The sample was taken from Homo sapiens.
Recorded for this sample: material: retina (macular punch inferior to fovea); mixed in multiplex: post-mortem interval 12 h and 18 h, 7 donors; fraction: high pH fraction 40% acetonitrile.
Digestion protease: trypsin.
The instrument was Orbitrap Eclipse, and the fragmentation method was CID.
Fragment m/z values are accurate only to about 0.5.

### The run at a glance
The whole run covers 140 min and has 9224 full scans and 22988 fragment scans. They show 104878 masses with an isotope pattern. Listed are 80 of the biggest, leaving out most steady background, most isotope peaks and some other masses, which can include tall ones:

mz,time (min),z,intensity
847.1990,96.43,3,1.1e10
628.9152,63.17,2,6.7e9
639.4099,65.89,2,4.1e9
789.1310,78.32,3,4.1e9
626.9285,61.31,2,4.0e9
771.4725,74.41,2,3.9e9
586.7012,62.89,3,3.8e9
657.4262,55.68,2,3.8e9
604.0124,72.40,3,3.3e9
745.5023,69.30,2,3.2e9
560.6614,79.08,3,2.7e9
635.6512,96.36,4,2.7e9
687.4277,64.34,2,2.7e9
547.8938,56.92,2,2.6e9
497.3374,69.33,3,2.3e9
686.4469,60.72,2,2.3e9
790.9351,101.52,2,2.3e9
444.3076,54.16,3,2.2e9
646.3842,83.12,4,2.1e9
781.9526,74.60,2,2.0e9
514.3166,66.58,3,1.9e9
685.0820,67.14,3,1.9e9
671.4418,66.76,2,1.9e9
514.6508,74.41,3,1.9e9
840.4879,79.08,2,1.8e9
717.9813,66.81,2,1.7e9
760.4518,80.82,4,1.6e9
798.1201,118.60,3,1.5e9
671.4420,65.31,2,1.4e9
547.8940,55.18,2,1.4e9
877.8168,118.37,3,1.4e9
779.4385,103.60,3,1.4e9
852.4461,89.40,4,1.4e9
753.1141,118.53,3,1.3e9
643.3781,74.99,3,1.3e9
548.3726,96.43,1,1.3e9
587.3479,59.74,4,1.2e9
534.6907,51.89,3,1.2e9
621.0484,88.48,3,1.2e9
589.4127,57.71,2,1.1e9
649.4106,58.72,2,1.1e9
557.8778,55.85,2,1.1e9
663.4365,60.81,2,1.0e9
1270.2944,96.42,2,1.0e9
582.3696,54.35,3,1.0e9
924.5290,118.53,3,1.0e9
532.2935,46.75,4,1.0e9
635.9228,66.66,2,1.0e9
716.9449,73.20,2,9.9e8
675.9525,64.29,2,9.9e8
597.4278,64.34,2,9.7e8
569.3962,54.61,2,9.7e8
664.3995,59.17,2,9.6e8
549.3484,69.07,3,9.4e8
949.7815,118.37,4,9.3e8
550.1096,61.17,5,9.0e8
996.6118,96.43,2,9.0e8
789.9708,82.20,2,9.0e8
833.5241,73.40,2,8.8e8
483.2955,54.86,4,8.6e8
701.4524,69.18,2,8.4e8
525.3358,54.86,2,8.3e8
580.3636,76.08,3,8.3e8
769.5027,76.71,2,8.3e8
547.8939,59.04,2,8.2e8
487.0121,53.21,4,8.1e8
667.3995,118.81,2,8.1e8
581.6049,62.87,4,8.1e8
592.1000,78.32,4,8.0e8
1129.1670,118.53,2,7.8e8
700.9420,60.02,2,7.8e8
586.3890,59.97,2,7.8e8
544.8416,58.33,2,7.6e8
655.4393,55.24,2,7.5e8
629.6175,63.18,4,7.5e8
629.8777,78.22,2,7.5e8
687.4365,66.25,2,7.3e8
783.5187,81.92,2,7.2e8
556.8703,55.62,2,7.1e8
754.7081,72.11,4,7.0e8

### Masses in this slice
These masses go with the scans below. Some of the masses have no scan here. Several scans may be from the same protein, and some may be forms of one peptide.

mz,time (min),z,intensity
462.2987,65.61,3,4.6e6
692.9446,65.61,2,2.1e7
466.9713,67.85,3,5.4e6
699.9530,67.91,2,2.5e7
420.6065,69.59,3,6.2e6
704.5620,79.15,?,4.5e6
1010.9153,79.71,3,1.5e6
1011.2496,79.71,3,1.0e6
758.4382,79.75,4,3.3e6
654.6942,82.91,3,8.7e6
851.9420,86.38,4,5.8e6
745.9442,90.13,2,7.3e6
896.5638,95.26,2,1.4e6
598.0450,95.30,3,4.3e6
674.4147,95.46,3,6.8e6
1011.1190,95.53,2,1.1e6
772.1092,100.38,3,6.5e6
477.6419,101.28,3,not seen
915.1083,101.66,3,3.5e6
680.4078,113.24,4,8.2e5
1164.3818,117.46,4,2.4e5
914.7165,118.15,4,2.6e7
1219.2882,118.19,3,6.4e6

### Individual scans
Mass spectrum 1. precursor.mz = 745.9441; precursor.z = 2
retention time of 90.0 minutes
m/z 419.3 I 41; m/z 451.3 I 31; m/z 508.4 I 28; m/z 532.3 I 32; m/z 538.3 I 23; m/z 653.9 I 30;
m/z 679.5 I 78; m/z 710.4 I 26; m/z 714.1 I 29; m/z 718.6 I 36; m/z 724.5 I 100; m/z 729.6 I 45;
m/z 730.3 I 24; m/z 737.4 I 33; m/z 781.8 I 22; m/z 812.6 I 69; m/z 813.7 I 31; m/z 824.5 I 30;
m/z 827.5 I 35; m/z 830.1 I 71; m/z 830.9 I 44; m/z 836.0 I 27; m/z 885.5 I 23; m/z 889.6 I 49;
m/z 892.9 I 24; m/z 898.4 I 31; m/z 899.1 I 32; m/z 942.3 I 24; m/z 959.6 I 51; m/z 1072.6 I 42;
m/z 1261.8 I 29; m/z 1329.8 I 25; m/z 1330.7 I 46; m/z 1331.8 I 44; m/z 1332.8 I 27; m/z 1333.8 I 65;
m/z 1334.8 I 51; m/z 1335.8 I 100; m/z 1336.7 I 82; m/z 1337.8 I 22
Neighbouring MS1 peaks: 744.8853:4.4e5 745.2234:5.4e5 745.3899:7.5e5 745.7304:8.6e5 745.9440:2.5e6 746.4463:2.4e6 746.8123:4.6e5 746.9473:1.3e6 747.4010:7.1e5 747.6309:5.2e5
Matched peaks:
y(7)	812.6
y(8)	959.6
y(9)	1072.6
b(1)	419.3
b(2)	532.3
b(3)	679.5
b(5)	889.6
y(7) M+1	813.7
Suggested sequence: [TMTpro]-NIFPIWALGR
Reliability: fair, 75%
Protein: Lanosterol synthase (LSS, P48449), if the peptide is right

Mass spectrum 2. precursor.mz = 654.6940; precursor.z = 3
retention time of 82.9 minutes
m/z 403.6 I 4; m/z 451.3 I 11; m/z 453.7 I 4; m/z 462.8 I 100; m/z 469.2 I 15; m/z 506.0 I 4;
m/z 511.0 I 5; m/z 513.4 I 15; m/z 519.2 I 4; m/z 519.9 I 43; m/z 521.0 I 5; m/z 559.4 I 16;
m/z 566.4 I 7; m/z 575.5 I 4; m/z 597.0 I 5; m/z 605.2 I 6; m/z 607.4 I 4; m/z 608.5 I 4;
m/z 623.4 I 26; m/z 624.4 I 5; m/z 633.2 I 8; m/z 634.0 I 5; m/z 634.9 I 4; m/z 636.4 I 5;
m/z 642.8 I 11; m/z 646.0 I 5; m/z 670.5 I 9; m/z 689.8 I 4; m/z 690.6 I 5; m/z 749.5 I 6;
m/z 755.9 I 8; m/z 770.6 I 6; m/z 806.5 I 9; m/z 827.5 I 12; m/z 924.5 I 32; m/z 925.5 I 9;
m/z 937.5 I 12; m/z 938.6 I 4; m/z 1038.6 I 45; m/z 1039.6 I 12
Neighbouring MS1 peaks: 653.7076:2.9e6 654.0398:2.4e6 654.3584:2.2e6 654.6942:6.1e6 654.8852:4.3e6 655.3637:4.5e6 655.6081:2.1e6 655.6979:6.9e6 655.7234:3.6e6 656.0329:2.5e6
Matched peaks:
y(1)	451.3
y(2)	566.4
y(3)	623.4
y(4)	770.6
y(5)	827.5
y(6)	924.5
y(6)²⁺	462.8
y(7)²⁺	513.4
y(9)²⁺	607.4
b(3)	636.4
b(4)	749.5
b(5)	806.5
b(6)	937.5
b(6)²⁺	469.2
b(7)	1038.6
b(7)²⁺	519.9
b(9)²⁺	597.0
b(10)²⁺	670.5
b(7)-H2O²⁺	511.0
b(8)-H2O²⁺	559.4
a(3)	608.5
y(3) M+1	624.4
y(6) M+1	925.5
b(6) M+1	938.6
b(7) M+1	1039.6
Suggested sequence: [TMTpro]-MSILGMTPGFGDK[TMTpro]
Reliability: firm, 99%
Protein: Glutamate dehydrogenase 1, mitochondrial (GLUD1, P00367)

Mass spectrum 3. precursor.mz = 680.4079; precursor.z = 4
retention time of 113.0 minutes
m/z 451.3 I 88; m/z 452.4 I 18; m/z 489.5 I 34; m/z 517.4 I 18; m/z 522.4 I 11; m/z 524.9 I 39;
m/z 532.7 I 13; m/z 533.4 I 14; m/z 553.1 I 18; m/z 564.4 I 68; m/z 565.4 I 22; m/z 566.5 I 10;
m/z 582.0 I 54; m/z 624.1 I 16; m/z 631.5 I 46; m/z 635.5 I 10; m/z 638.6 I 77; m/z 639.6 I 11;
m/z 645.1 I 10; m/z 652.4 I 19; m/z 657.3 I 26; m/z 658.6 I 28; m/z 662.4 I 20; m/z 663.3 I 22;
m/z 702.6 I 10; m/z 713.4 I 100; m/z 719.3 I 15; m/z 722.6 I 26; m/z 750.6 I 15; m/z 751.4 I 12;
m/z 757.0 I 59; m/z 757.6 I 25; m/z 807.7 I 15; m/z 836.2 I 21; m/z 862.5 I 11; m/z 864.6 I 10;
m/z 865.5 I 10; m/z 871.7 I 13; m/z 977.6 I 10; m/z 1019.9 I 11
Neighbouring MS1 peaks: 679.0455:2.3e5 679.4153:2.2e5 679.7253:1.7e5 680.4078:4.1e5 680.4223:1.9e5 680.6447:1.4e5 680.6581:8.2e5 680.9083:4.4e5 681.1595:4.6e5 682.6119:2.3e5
Matched peaks:
y(1)	451.3
y(2)	564.4
y(3)	663.3
y(4)	750.6
y(9)²⁺	658.6
y(10)²⁺	722.6
y(13)²⁺	836.2
b(5)	864.6
b(7)²⁺	524.9
b(9)²⁺	582.0
b(10)²⁺	638.6
b(11)²⁺	702.6
y(6)²⁺ or b(6)²⁺	489.5
y(12)²⁺ or b(13)²⁺	807.7
b(14)-H2O²⁺ or y(14)-H2O²⁺	862.5
y(14)²⁺ or b(14)²⁺	871.7
y(6) or b(6)	977.6
y(1) M+1	452.4
y(2) M+1	565.4
Suggested sequence: [TMTpro]-MISDLIAGGIQPLQNLSVLK[TMTpro]
Reliability: firm, 99%
Protein: Maleylacetoacetate isomerase (GSTZ1, O43708)

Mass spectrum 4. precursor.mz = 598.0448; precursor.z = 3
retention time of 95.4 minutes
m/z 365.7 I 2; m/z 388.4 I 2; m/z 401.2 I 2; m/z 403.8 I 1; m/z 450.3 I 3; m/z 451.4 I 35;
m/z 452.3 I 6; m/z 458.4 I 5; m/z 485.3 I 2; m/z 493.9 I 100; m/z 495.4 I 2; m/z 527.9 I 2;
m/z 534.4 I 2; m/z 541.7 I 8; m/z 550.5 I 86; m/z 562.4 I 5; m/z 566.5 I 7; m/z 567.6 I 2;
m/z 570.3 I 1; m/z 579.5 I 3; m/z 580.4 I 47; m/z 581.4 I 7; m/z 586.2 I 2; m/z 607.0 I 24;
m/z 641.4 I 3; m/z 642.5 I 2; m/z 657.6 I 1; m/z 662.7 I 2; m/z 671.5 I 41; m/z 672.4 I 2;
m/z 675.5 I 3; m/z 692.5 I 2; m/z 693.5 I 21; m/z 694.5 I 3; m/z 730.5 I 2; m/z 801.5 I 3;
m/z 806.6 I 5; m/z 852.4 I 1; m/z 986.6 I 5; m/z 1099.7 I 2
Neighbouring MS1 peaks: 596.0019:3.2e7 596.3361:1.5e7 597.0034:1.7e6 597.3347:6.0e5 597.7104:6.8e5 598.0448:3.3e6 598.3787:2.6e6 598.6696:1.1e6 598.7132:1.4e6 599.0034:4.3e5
Matched peaks:
y(1)	451.4
y(2)	580.4
y(3)	693.5
y(4)	806.6
b(4)	730.5
b(5)	801.5
b(6)²⁺	458.4
b(7)	986.6
b(7)²⁺	493.9
b(8)	1099.7
b(8)²⁺	550.5
b(9)²⁺	607.0
b(10)²⁺	671.5
y(2)-H2O	562.4
y(3)-H2O	675.5
y(8)-H2O²⁺	579.5
b(8)-H2O²⁺	541.7
y(1) M+1	452.3
y(2) M+1	581.4
y(3) M+1	694.5
Suggested sequence: [TMTpro]-LQALANALLEK[TMTpro]
Reliability: firm, 99%
Protein: Mitochondrial inner membrane m-AAA protease component paraplegin (SPG7, Q9UQ90)

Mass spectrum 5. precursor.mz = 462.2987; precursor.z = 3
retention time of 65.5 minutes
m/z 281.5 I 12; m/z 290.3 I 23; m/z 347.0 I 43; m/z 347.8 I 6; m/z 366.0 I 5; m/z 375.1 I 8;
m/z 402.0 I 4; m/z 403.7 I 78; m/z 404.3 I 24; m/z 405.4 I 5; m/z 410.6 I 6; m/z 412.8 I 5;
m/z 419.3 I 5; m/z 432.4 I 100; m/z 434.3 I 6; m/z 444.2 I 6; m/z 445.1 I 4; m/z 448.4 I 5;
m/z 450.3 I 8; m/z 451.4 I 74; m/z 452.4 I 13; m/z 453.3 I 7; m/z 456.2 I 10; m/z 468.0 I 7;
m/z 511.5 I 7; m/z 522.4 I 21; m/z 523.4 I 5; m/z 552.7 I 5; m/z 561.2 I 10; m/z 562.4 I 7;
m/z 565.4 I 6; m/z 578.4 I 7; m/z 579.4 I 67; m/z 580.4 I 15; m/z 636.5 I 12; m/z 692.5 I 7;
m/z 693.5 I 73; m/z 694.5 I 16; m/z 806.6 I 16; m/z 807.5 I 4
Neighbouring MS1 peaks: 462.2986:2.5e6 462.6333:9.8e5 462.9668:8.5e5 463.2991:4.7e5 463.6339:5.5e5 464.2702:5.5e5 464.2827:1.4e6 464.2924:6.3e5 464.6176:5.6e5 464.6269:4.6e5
Matched peaks:
y(1)	451.4
y(2)	522.4
y(3)	579.4
y(3)²⁺	290.3
y(4)	692.5
y(4)²⁺	347.0
b(2)	565.4
b(3)	693.5
b(4)	806.6
b(4)²⁺	403.7
b(5)²⁺	432.4
y(1)-NH3	434.3
prec-H2O³⁺	456.2
y(1) M+1	452.4
y(2) M+1	523.4
y(3) M+1	580.4
b(3) M+1	694.5
b(4) M+1	807.5
Suggested sequence: [TMTpro]-FLQLGAK[TMTpro]
Reliability: firm, 99%
Protein: Mitochondrial inner membrane m-AAA protease component paraplegin (SPG7, Q9UQ90)

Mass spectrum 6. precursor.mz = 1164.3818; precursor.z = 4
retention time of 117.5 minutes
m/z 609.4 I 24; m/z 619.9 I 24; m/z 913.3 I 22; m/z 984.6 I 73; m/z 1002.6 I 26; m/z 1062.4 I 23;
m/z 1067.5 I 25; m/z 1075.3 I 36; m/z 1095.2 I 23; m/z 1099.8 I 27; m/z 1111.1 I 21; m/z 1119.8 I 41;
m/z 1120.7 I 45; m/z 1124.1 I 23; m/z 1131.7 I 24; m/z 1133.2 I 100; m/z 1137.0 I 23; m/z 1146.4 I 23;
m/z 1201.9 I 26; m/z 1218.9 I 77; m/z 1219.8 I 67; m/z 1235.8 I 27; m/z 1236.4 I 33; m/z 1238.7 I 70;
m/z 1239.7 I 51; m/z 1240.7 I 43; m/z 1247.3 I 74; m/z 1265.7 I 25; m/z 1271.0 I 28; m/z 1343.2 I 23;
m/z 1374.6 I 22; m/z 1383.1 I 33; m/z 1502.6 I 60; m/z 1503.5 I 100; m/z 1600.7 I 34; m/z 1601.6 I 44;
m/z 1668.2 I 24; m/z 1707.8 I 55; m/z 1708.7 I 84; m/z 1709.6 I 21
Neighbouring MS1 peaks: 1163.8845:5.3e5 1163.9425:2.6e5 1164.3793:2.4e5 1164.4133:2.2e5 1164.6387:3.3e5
Matched peaks:
y(3)	609.4
y(9)	1238.7
y(9)²⁺	619.9
b(7)	1119.8
b(13)²⁺	913.3
b(17)²⁺	1120.7
b(19)²⁺	1218.9
b(24)²⁺	1502.6
b(26)²⁺	1600.7
b(28)²⁺	1707.8
y(18)-H2O²⁺	1099.8
y(9) M+1	1239.7
Suggested sequence: [TMTpro]-YWGTPIPIVHC[Carbamidomethyl]PVC[Carbamidomethyl]GPTPVPLEDLPVTLPNIASFTGK[TMTpro] isolated at M+3
Reliability: tentative, 60%
Protein: Leucine--tRNA ligase, mitochondrial (LARS2, Q15031), if the peptide is right

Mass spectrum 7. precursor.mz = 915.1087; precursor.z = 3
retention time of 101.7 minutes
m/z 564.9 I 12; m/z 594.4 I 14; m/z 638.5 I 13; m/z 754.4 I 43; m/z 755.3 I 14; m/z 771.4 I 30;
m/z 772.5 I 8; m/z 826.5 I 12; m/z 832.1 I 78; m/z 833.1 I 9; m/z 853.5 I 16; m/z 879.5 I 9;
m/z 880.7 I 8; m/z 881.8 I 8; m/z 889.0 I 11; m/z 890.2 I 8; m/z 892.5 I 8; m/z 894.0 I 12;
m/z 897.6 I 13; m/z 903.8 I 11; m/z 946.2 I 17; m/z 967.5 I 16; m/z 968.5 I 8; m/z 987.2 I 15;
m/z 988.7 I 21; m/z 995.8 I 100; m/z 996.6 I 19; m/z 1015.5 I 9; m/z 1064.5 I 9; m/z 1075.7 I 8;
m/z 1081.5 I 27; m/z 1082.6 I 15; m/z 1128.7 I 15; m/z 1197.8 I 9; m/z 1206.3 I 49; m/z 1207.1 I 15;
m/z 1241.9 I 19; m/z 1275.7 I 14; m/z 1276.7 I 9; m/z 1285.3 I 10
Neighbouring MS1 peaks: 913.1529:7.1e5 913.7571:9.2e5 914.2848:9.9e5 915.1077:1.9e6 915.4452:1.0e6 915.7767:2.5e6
Matched peaks:
y(5)	594.4
y(6)	754.4
y(7)	853.5
y(8)	967.5
y(9)	1081.5
y(16)²⁺	987.2
b(4)	771.4
b(6)	1015.5
b(7)	1128.7
b(8)	1275.7
b(11)²⁺	832.1
b(12)²⁺	889.0
b(13)²⁺	946.2
b(14)²⁺	995.8
b(15)²⁺	1075.7
b(17)²⁺	1206.3
b(18)²⁺	1241.9
b(19)²⁺	1285.3
y(9)-NH3	1064.5
y(6) M+1	755.3
b(4) M+1	772.5
y(8) M+1	968.5
y(9) M+1	1082.6
b(8) M+1	1276.7
Suggested sequence: [TMTpro]-FSTMPFLFC[Carbamidomethyl]NINNVC[Carbamidomethyl]NFASR
Reliability: good, 90%
Protein: Collagen alpha-1(IV) chain (COL4A1, P02462)

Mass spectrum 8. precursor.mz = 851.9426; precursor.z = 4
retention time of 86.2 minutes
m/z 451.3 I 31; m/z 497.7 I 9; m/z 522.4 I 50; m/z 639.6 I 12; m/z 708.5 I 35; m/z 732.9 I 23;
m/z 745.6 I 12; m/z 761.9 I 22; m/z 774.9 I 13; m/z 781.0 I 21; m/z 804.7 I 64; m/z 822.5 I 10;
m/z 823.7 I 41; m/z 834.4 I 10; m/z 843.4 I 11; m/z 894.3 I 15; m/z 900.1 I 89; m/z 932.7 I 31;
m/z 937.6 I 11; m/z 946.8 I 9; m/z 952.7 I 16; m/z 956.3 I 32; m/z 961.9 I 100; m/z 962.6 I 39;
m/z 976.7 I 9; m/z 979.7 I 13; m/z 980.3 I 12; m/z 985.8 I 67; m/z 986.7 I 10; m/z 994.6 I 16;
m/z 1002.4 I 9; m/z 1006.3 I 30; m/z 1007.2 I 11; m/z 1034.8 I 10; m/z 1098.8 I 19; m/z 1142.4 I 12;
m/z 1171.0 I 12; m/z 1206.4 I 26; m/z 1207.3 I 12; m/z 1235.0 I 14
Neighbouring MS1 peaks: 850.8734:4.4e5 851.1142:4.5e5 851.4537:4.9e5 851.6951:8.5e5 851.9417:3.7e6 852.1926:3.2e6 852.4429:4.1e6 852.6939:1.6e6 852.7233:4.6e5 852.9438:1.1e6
Matched peaks:
y(1)	451.3
y(2)	522.4
y(3)	708.5
y(4)	822.5
y(5)	937.6
y(6)	994.6
y(23)³⁺	962.6
b(9)²⁺	639.6
b(11)²⁺	745.6
b(14)²⁺	932.7
b(15)²⁺	1006.3
b(16)²⁺	1034.8
b(17)²⁺	1098.8
b(17)³⁺	732.9
b(18)²⁺	1142.4
b(18)³⁺	761.9
b(19)²⁺	1171.0
b(19)³⁺	781.0
b(20)²⁺	1206.4
b(21)²⁺	1235.0
b(21)³⁺	823.7
b(23)³⁺	900.1
b(24)³⁺	961.9
b(25)³⁺	985.8
b(20)³⁺ or y(4)-H2O	804.7
Suggested sequence: [TMTpro]-SGAFGHLFRPDNFIFGQSGAGN[Deamidated]NWAK[TMTpro]
Reliability: fair, 70%
Other possibilities: [TMTpro]-SGAFGHLFRPDNFIFGQSGAGNN[Deamidated]WAK[TMTpro] [speculative, 15%]
Protein: Tubulin beta-3 chain (TUBB3, Q13509)

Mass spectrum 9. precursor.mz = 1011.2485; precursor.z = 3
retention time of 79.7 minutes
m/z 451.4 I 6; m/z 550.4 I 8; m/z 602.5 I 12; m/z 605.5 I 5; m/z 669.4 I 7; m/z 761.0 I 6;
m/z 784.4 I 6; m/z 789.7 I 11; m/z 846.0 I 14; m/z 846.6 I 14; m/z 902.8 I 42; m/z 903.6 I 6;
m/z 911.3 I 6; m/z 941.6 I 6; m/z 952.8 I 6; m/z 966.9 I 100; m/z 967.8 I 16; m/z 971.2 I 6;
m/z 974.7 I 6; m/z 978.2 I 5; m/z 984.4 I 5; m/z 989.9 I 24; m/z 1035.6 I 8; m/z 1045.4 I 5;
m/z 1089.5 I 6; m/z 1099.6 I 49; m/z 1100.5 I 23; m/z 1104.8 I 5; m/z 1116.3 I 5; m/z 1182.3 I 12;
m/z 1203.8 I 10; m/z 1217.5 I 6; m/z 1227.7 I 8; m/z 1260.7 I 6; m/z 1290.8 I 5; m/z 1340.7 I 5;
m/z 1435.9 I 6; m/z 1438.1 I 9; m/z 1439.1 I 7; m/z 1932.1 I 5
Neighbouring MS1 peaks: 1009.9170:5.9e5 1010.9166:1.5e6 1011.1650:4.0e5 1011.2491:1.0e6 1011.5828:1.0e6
Matched peaks:
y(1)	451.4
y(3)	669.4
y(4)	784.4
y(7)	1099.6
y(7)²⁺	550.4
y(8)	1227.7
y(9)	1340.7
b(5)	1104.8
b(6)	1203.8
b(6)²⁺	602.5
b(7)	1260.7
b(9)²⁺	761.0
b(10)²⁺	789.7
b(11)²⁺	846.0
b(12)²⁺	902.8
b(13)	1932.1
b(13)²⁺	966.9
b(18)²⁺	1217.5
b(19)²⁺	1290.8
y(10)-H2O	1435.9
y(7) M+1	1100.5
Suggested sequence: [TMTpro]-K[TMTpro]GPNVVGPYGLLQPFADAM[Oxidation]K[TMTpro] isolated at M+1
Reliability: firm, 99%
Protein: NADH-ubiquinone oxidoreductase chain 1 (MT-ND1, P03886)

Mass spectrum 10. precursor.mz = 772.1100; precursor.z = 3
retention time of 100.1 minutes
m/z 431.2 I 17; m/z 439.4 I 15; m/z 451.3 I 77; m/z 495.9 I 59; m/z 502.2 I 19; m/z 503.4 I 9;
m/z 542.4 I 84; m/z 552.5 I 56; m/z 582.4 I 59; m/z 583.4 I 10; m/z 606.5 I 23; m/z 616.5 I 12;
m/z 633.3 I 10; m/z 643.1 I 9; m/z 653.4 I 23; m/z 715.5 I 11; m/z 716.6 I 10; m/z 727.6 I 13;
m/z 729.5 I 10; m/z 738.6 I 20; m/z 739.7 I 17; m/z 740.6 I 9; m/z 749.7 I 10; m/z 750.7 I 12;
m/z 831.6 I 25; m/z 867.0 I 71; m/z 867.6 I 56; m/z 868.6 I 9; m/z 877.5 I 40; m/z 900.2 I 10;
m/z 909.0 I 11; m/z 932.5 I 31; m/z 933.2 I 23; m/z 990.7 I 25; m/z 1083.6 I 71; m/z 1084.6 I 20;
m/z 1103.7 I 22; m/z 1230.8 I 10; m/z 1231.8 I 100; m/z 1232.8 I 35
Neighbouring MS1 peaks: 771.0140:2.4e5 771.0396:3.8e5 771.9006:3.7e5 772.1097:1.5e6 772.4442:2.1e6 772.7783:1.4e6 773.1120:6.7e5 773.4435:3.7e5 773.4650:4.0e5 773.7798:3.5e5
Matched peaks:
y(1)	451.3
y(2)	582.4
y(3)	653.4
y(7)	1083.6
y(8)²⁺	606.5
b(6)	877.5
b(6)²⁺	439.4
b(7)	990.7
b(7)²⁺	495.9
b(8)	1103.7
b(8)²⁺	552.5
b(9)	1231.8
b(9)²⁺	616.5
b(11)²⁺	738.6
b(13)²⁺	831.6
b(14)²⁺	867.0
b(15)²⁺	932.5
b(11)-H2O²⁺	729.5
b(3)-H2O or y(7)²⁺	542.4
y(2) M+1	583.4
y(7) M+1	1084.6
b(9) M+1	1232.8
Suggested sequence: [TMTpro]-VVGPYGLLQPFADAMK[TMTpro]
Reliability: firm, 99%
Protein: NADH-ubiquinone oxidoreductase chain 1 (MT-ND1, P03886)

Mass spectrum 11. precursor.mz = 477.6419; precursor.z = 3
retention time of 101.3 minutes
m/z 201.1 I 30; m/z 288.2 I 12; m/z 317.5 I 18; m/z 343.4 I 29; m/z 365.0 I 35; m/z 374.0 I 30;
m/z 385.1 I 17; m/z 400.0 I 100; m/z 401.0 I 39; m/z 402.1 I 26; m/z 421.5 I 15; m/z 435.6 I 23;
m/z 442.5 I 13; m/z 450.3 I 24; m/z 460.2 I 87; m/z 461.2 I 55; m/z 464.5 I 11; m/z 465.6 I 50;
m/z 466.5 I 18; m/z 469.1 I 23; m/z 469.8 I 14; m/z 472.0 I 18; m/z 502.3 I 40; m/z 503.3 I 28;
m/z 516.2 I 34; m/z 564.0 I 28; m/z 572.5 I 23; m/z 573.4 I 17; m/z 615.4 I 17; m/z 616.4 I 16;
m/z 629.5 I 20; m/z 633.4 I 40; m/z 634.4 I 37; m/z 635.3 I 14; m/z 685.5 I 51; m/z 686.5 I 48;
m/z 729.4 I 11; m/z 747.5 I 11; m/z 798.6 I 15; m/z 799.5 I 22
Matched peaks:
y(2)	288.2
y(4)	502.3
y(5)	633.4
y(5)²⁺	317.5
y(6)²⁺	374.0
b(4)	685.5
b(5)	798.6
b(5)²⁺	400.0
b(6)²⁺	465.6
b(7)²⁺	516.2
y(5)-H2O	615.4
y(6)-NH3	729.4
b(3) or b(8)²⁺	572.5
Suggested sequence: [TMTpro]-LPGLLMTIIR
Reliability: firm, 99%
Protein: Coatomer subunit beta (COPB1, P53618)

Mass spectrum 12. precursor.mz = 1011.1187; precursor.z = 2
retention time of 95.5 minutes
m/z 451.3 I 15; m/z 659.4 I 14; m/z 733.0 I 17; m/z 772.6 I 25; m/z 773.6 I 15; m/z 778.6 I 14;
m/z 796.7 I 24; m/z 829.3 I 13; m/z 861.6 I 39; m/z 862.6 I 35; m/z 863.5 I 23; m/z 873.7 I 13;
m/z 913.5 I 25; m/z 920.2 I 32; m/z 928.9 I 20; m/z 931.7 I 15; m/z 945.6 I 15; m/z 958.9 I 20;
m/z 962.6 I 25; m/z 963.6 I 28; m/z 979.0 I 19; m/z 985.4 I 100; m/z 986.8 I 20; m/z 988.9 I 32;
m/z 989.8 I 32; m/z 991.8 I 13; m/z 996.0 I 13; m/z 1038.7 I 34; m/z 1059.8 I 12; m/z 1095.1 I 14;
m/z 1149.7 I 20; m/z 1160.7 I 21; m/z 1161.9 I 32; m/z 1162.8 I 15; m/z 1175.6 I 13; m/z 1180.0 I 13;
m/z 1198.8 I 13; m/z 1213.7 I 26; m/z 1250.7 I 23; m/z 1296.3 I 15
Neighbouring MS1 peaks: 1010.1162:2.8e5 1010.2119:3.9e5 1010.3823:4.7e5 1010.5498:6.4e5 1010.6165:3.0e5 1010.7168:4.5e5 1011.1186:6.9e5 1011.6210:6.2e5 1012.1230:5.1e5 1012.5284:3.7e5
Matched peaks:
y(1)	451.3
y(5)	861.6
y(6)	962.6
b(3)	659.4
b(4)	772.6
b(5)	873.7
b(6)	1059.8
b(7)	1160.7
y(6)-NH3	945.6
b(4) M+1	773.6
Suggested sequence: [TMTpro]-LQLLTWTPLEAK[TMTpro]
Reliability: good, 90%
Protein: PAX3- and PAX7-binding protein 1 (PAXBP1, Q9Y5B6)

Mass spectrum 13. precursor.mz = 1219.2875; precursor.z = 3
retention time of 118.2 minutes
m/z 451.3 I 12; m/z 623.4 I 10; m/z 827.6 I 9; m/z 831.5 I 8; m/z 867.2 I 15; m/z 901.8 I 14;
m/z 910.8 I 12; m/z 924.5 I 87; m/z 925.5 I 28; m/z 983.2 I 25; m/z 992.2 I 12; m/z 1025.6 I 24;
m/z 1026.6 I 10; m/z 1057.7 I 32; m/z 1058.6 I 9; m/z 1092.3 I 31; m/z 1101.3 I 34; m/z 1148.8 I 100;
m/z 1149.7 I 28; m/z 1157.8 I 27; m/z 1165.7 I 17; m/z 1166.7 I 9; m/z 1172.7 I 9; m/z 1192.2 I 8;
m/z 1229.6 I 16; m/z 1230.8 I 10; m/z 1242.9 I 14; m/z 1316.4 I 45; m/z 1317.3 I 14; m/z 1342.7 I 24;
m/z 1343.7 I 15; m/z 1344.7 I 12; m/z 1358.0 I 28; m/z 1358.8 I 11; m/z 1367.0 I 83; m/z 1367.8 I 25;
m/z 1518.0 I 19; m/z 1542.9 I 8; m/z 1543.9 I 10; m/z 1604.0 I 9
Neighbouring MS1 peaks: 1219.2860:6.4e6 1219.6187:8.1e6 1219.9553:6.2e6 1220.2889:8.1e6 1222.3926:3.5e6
Against scan 2, this peptide measures about 1693.78 Da heavier. Recurring here: scan 2's y(1), y(3), y(5) and y(6). Moved by the same mass, divided by the ion's charge: that scan's b(6)²⁺ to 1316.4 (b(21)²⁺ here), b(7)²⁺ to 1367.0 (b(22)²⁺ here).
Matched peaks:
y(1)	451.3
y(3)	623.4
y(5)	827.6
y(6)	924.5
y(7)	1025.6
y(8)	1172.7
y(9)	1229.6
y(10)	1342.7
y(12)	1542.9
b(12)²⁺	831.5
b(13)²⁺	867.2
b(14)²⁺	910.8
b(15)²⁺	992.2
b(16)²⁺	1057.7
b(17)²⁺	1101.3
b(18)²⁺	1157.8
b(20)²⁺	1242.9
b(21)²⁺	1316.4
b(22)²⁺	1367.0
b(15)-H2O²⁺	983.2
b(17)-H2O²⁺	1092.3
b(18)-H2O²⁺	1148.8
y(6) M+1	925.5
y(9) M+1	1230.8
y(10) M+1	1343.7
Suggested sequence: [TMTpro]-GVFHGIENFINEASYMSILGM[Oxidation]TPGFGDK[TMTpro]
Reliability: firm, 99%
Protein: Glutamate dehydrogenase 1, mitochondrial (GLUD1, P00367)

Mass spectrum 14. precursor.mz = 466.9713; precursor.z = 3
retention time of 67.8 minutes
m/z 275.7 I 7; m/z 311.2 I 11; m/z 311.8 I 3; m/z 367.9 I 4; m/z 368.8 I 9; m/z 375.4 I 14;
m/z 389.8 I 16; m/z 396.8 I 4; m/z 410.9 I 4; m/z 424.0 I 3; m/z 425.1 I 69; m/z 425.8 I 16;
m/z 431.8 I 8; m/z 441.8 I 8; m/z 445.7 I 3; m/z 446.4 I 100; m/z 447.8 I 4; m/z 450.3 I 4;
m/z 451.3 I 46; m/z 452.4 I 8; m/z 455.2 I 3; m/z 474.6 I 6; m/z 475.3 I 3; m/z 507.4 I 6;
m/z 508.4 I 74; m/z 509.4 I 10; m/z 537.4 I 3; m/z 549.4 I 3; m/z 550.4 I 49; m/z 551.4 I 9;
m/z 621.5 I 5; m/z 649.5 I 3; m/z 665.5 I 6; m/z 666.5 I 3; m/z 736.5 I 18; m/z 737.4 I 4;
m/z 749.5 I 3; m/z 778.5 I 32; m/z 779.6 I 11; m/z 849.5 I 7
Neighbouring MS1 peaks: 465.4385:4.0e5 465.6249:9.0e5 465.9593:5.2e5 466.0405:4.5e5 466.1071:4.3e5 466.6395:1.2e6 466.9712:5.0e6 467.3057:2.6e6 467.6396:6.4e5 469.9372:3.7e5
Matched peaks:
y(1)	451.3
y(2)	508.4
y(3)	621.5
y(3)²⁺	311.2
y(5)²⁺	425.1
b(4)	778.5
b(4)²⁺	389.8
b(5)²⁺	446.4
y(2) M+1	509.4
b(4) M+1	779.6
Suggested sequence: [TMTpro]-FVLNLGK[TMTpro]
Reliability: firm, 98%
Protein: Galectin-1 (LGALS1, P09382)

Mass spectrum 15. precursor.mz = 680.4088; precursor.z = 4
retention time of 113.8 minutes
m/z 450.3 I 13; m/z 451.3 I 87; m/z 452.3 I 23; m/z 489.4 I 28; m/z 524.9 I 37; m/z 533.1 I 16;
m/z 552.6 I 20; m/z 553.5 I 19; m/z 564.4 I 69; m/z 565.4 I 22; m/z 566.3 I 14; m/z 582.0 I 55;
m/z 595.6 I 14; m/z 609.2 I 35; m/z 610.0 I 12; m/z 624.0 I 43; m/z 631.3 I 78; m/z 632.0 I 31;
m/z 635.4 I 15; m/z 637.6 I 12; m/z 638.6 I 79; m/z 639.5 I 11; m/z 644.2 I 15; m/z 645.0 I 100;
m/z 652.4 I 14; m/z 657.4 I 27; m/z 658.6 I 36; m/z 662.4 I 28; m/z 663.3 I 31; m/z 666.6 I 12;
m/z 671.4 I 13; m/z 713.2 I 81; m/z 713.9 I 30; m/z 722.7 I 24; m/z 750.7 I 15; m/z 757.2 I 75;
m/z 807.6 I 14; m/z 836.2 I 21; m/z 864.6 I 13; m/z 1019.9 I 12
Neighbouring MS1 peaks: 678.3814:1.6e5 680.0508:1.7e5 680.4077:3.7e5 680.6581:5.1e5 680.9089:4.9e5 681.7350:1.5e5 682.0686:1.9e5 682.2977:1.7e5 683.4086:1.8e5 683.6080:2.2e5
Same precursor as scan 3. The peaks in common include scan 3's b(5), b(10)²⁺, y(1), y(2), y(3), y(9)²⁺, y(10)²⁺ and y(13)²⁺.
Matched peaks:
y(1)	451.3
y(2)	564.4
y(3)	663.3
y(8)²⁺	610.0
y(9)²⁺	658.6
y(10)²⁺	722.7
y(13)²⁺	836.2
b(5)	864.6
b(10)²⁺	638.6
y(6)²⁺ or b(6)²⁺	489.4
y(4) or b(12)²⁺	750.7
y(12)²⁺ or b(13)²⁺	807.6
y(1) M+1	452.3
y(2) M+1	565.4
Suggested sequence: [TMTpro]-MISDLIAGGIQPLQNLSVLK[TMTpro]
Reliability: firm, 99%
Protein: Maleylacetoacetate isomerase (GSTZ1, O43708)

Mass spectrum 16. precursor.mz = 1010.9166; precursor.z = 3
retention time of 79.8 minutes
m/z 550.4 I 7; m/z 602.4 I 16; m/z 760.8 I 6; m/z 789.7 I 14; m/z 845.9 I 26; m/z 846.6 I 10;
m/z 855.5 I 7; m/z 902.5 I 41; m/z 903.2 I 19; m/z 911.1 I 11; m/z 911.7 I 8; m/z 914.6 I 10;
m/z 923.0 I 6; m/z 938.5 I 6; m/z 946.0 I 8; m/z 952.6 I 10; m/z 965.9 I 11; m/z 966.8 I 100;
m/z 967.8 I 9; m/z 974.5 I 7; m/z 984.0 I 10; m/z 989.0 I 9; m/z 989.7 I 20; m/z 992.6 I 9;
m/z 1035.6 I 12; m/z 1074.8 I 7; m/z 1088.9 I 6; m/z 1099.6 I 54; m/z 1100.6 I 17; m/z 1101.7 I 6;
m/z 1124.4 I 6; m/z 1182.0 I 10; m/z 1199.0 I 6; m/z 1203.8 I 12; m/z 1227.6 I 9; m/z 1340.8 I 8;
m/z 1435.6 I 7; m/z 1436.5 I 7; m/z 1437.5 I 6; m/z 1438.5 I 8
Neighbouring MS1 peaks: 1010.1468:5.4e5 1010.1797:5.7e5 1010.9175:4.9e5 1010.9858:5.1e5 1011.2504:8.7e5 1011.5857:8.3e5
Matched peaks:
y(5)	855.5
y(7)	1099.6
y(7)²⁺	550.4
y(8)	1227.6
y(9)	1340.8
y(14)²⁺	914.6
b(6)	1203.8
b(6)²⁺	602.4
b(9)²⁺	760.8
b(10)²⁺	789.7
b(11)²⁺	845.9
b(12)²⁺	902.5
b(13)²⁺	966.8
b(15)²⁺	1088.9
b(16)²⁺	1124.4
b(17)²⁺	1182.0
y(7) M+1	1100.6
Suggested sequence: [TMTpro]-K[TMTpro]GPNVVGPYGLLQPFADAM[Oxidation]K[TMTpro]
Reliability: good, 90%
Protein: NADH-ubiquinone oxidoreductase chain 1 (MT-ND1, P03886)

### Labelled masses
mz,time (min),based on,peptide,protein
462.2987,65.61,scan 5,[TMTpro]-FLQLGAK[TMTpro],SPG7
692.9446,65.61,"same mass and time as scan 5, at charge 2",[TMTpro]-FLQLGAK[TMTpro],SPG7
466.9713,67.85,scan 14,[TMTpro]-FVLNLGK[TMTpro],LGALS1
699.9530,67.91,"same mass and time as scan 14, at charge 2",[TMTpro]-FVLNLGK[TMTpro],LGALS1
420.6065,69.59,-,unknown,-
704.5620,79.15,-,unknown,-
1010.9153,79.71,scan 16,[TMTpro]-K[TMTpro]GPNVVGPYGLLQPFADAM[Oxidation]K[TMTpro],MT-ND1
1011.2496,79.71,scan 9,[TMTpro]-K[TMTpro]GPNVVGPYGLLQPFADAM[Oxidation]K[TMTpro] isolated at M+1,MT-ND1
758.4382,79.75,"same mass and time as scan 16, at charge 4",[TMTpro]-K[TMTpro]GPNVVGPYGLLQPFADAM[Oxidation]K[TMTpro],MT-ND1
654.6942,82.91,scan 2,[TMTpro]-MSILGMTPGFGDK[TMTpro],GLUD1
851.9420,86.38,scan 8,[TMTpro]-SGAFGHLFRPDNFIFGQSGAGN[Deamidated]NWAK[TMTpro] (site uncertain),TUBB3
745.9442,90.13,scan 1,[TMTpro]-NIFPIWALGR (uncertain),"LSS, if the peptide is right"
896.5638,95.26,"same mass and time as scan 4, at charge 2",[TMTpro]-LQALANALLEK[TMTpro],SPG7
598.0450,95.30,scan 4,[TMTpro]-LQALANALLEK[TMTpro],SPG7
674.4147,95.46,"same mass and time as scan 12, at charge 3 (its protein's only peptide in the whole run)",[TMTpro]-LQLLTWTPLEAK[TMTpro],PAXBP1 (rests on one peptide)
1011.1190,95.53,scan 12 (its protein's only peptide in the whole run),[TMTpro]-LQLLTWTPLEAK[TMTpro],PAXBP1 (rests on one peptide)
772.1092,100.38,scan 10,[TMTpro]-VVGPYGLLQPFADAMK[TMTpro],MT-ND1
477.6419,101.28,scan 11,[TMTpro]-LPGLLMTIIR,COPB1
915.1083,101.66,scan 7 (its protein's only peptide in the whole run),[TMTpro]-FSTMPFLFC[Carbamidomethyl]NINNVC[Carbamidomethyl]NFASR,COL4A1 (rests on one peptide)
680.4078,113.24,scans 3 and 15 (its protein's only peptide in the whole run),[TMTpro]-MISDLIAGGIQPLQNLSVLK[TMTpro],GSTZ1 (rests on one peptide)
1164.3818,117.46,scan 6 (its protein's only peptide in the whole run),[TMTpro]-YWGTPIPIVHC[Carbamidomethyl]PVC[Carbamidomethyl]GPTPVPLEDLPVTLPNIASFTGK[TMTpro] isolated at M+3 (uncertain),"LARS2, if the peptide is right (rests on one peptide)"
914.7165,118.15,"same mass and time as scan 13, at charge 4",[TMTpro]-GVFHGIENFINEASYMSILGM[Oxidation]TPGFGDK[TMTpro],GLUD1
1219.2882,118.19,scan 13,[TMTpro]-GVFHGIENFINEASYMSILGM[Oxidation]TPGFGDK[TMTpro],GLUD1

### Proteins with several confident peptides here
- Scans 2 and 13: 2 peptides of Glutamate dehydrogenase 1, mitochondrial (GLUD1, P00367). These scans cover residues 275-302 of its 558 residues.
- Scans 4 and 5: 2 peptides of Mitochondrial inner membrane m-AAA protease component paraplegin (SPG7, Q9UQ90). These scans cover residues 334-340 and 725-735 of its 795 residues.
- Scans 9, 10 and 16: 2 peptides of NADH-ubiquinone oxidoreductase chain 1 (MT-ND1, P03886). These scans cover residues 35-54 of its 318 residues.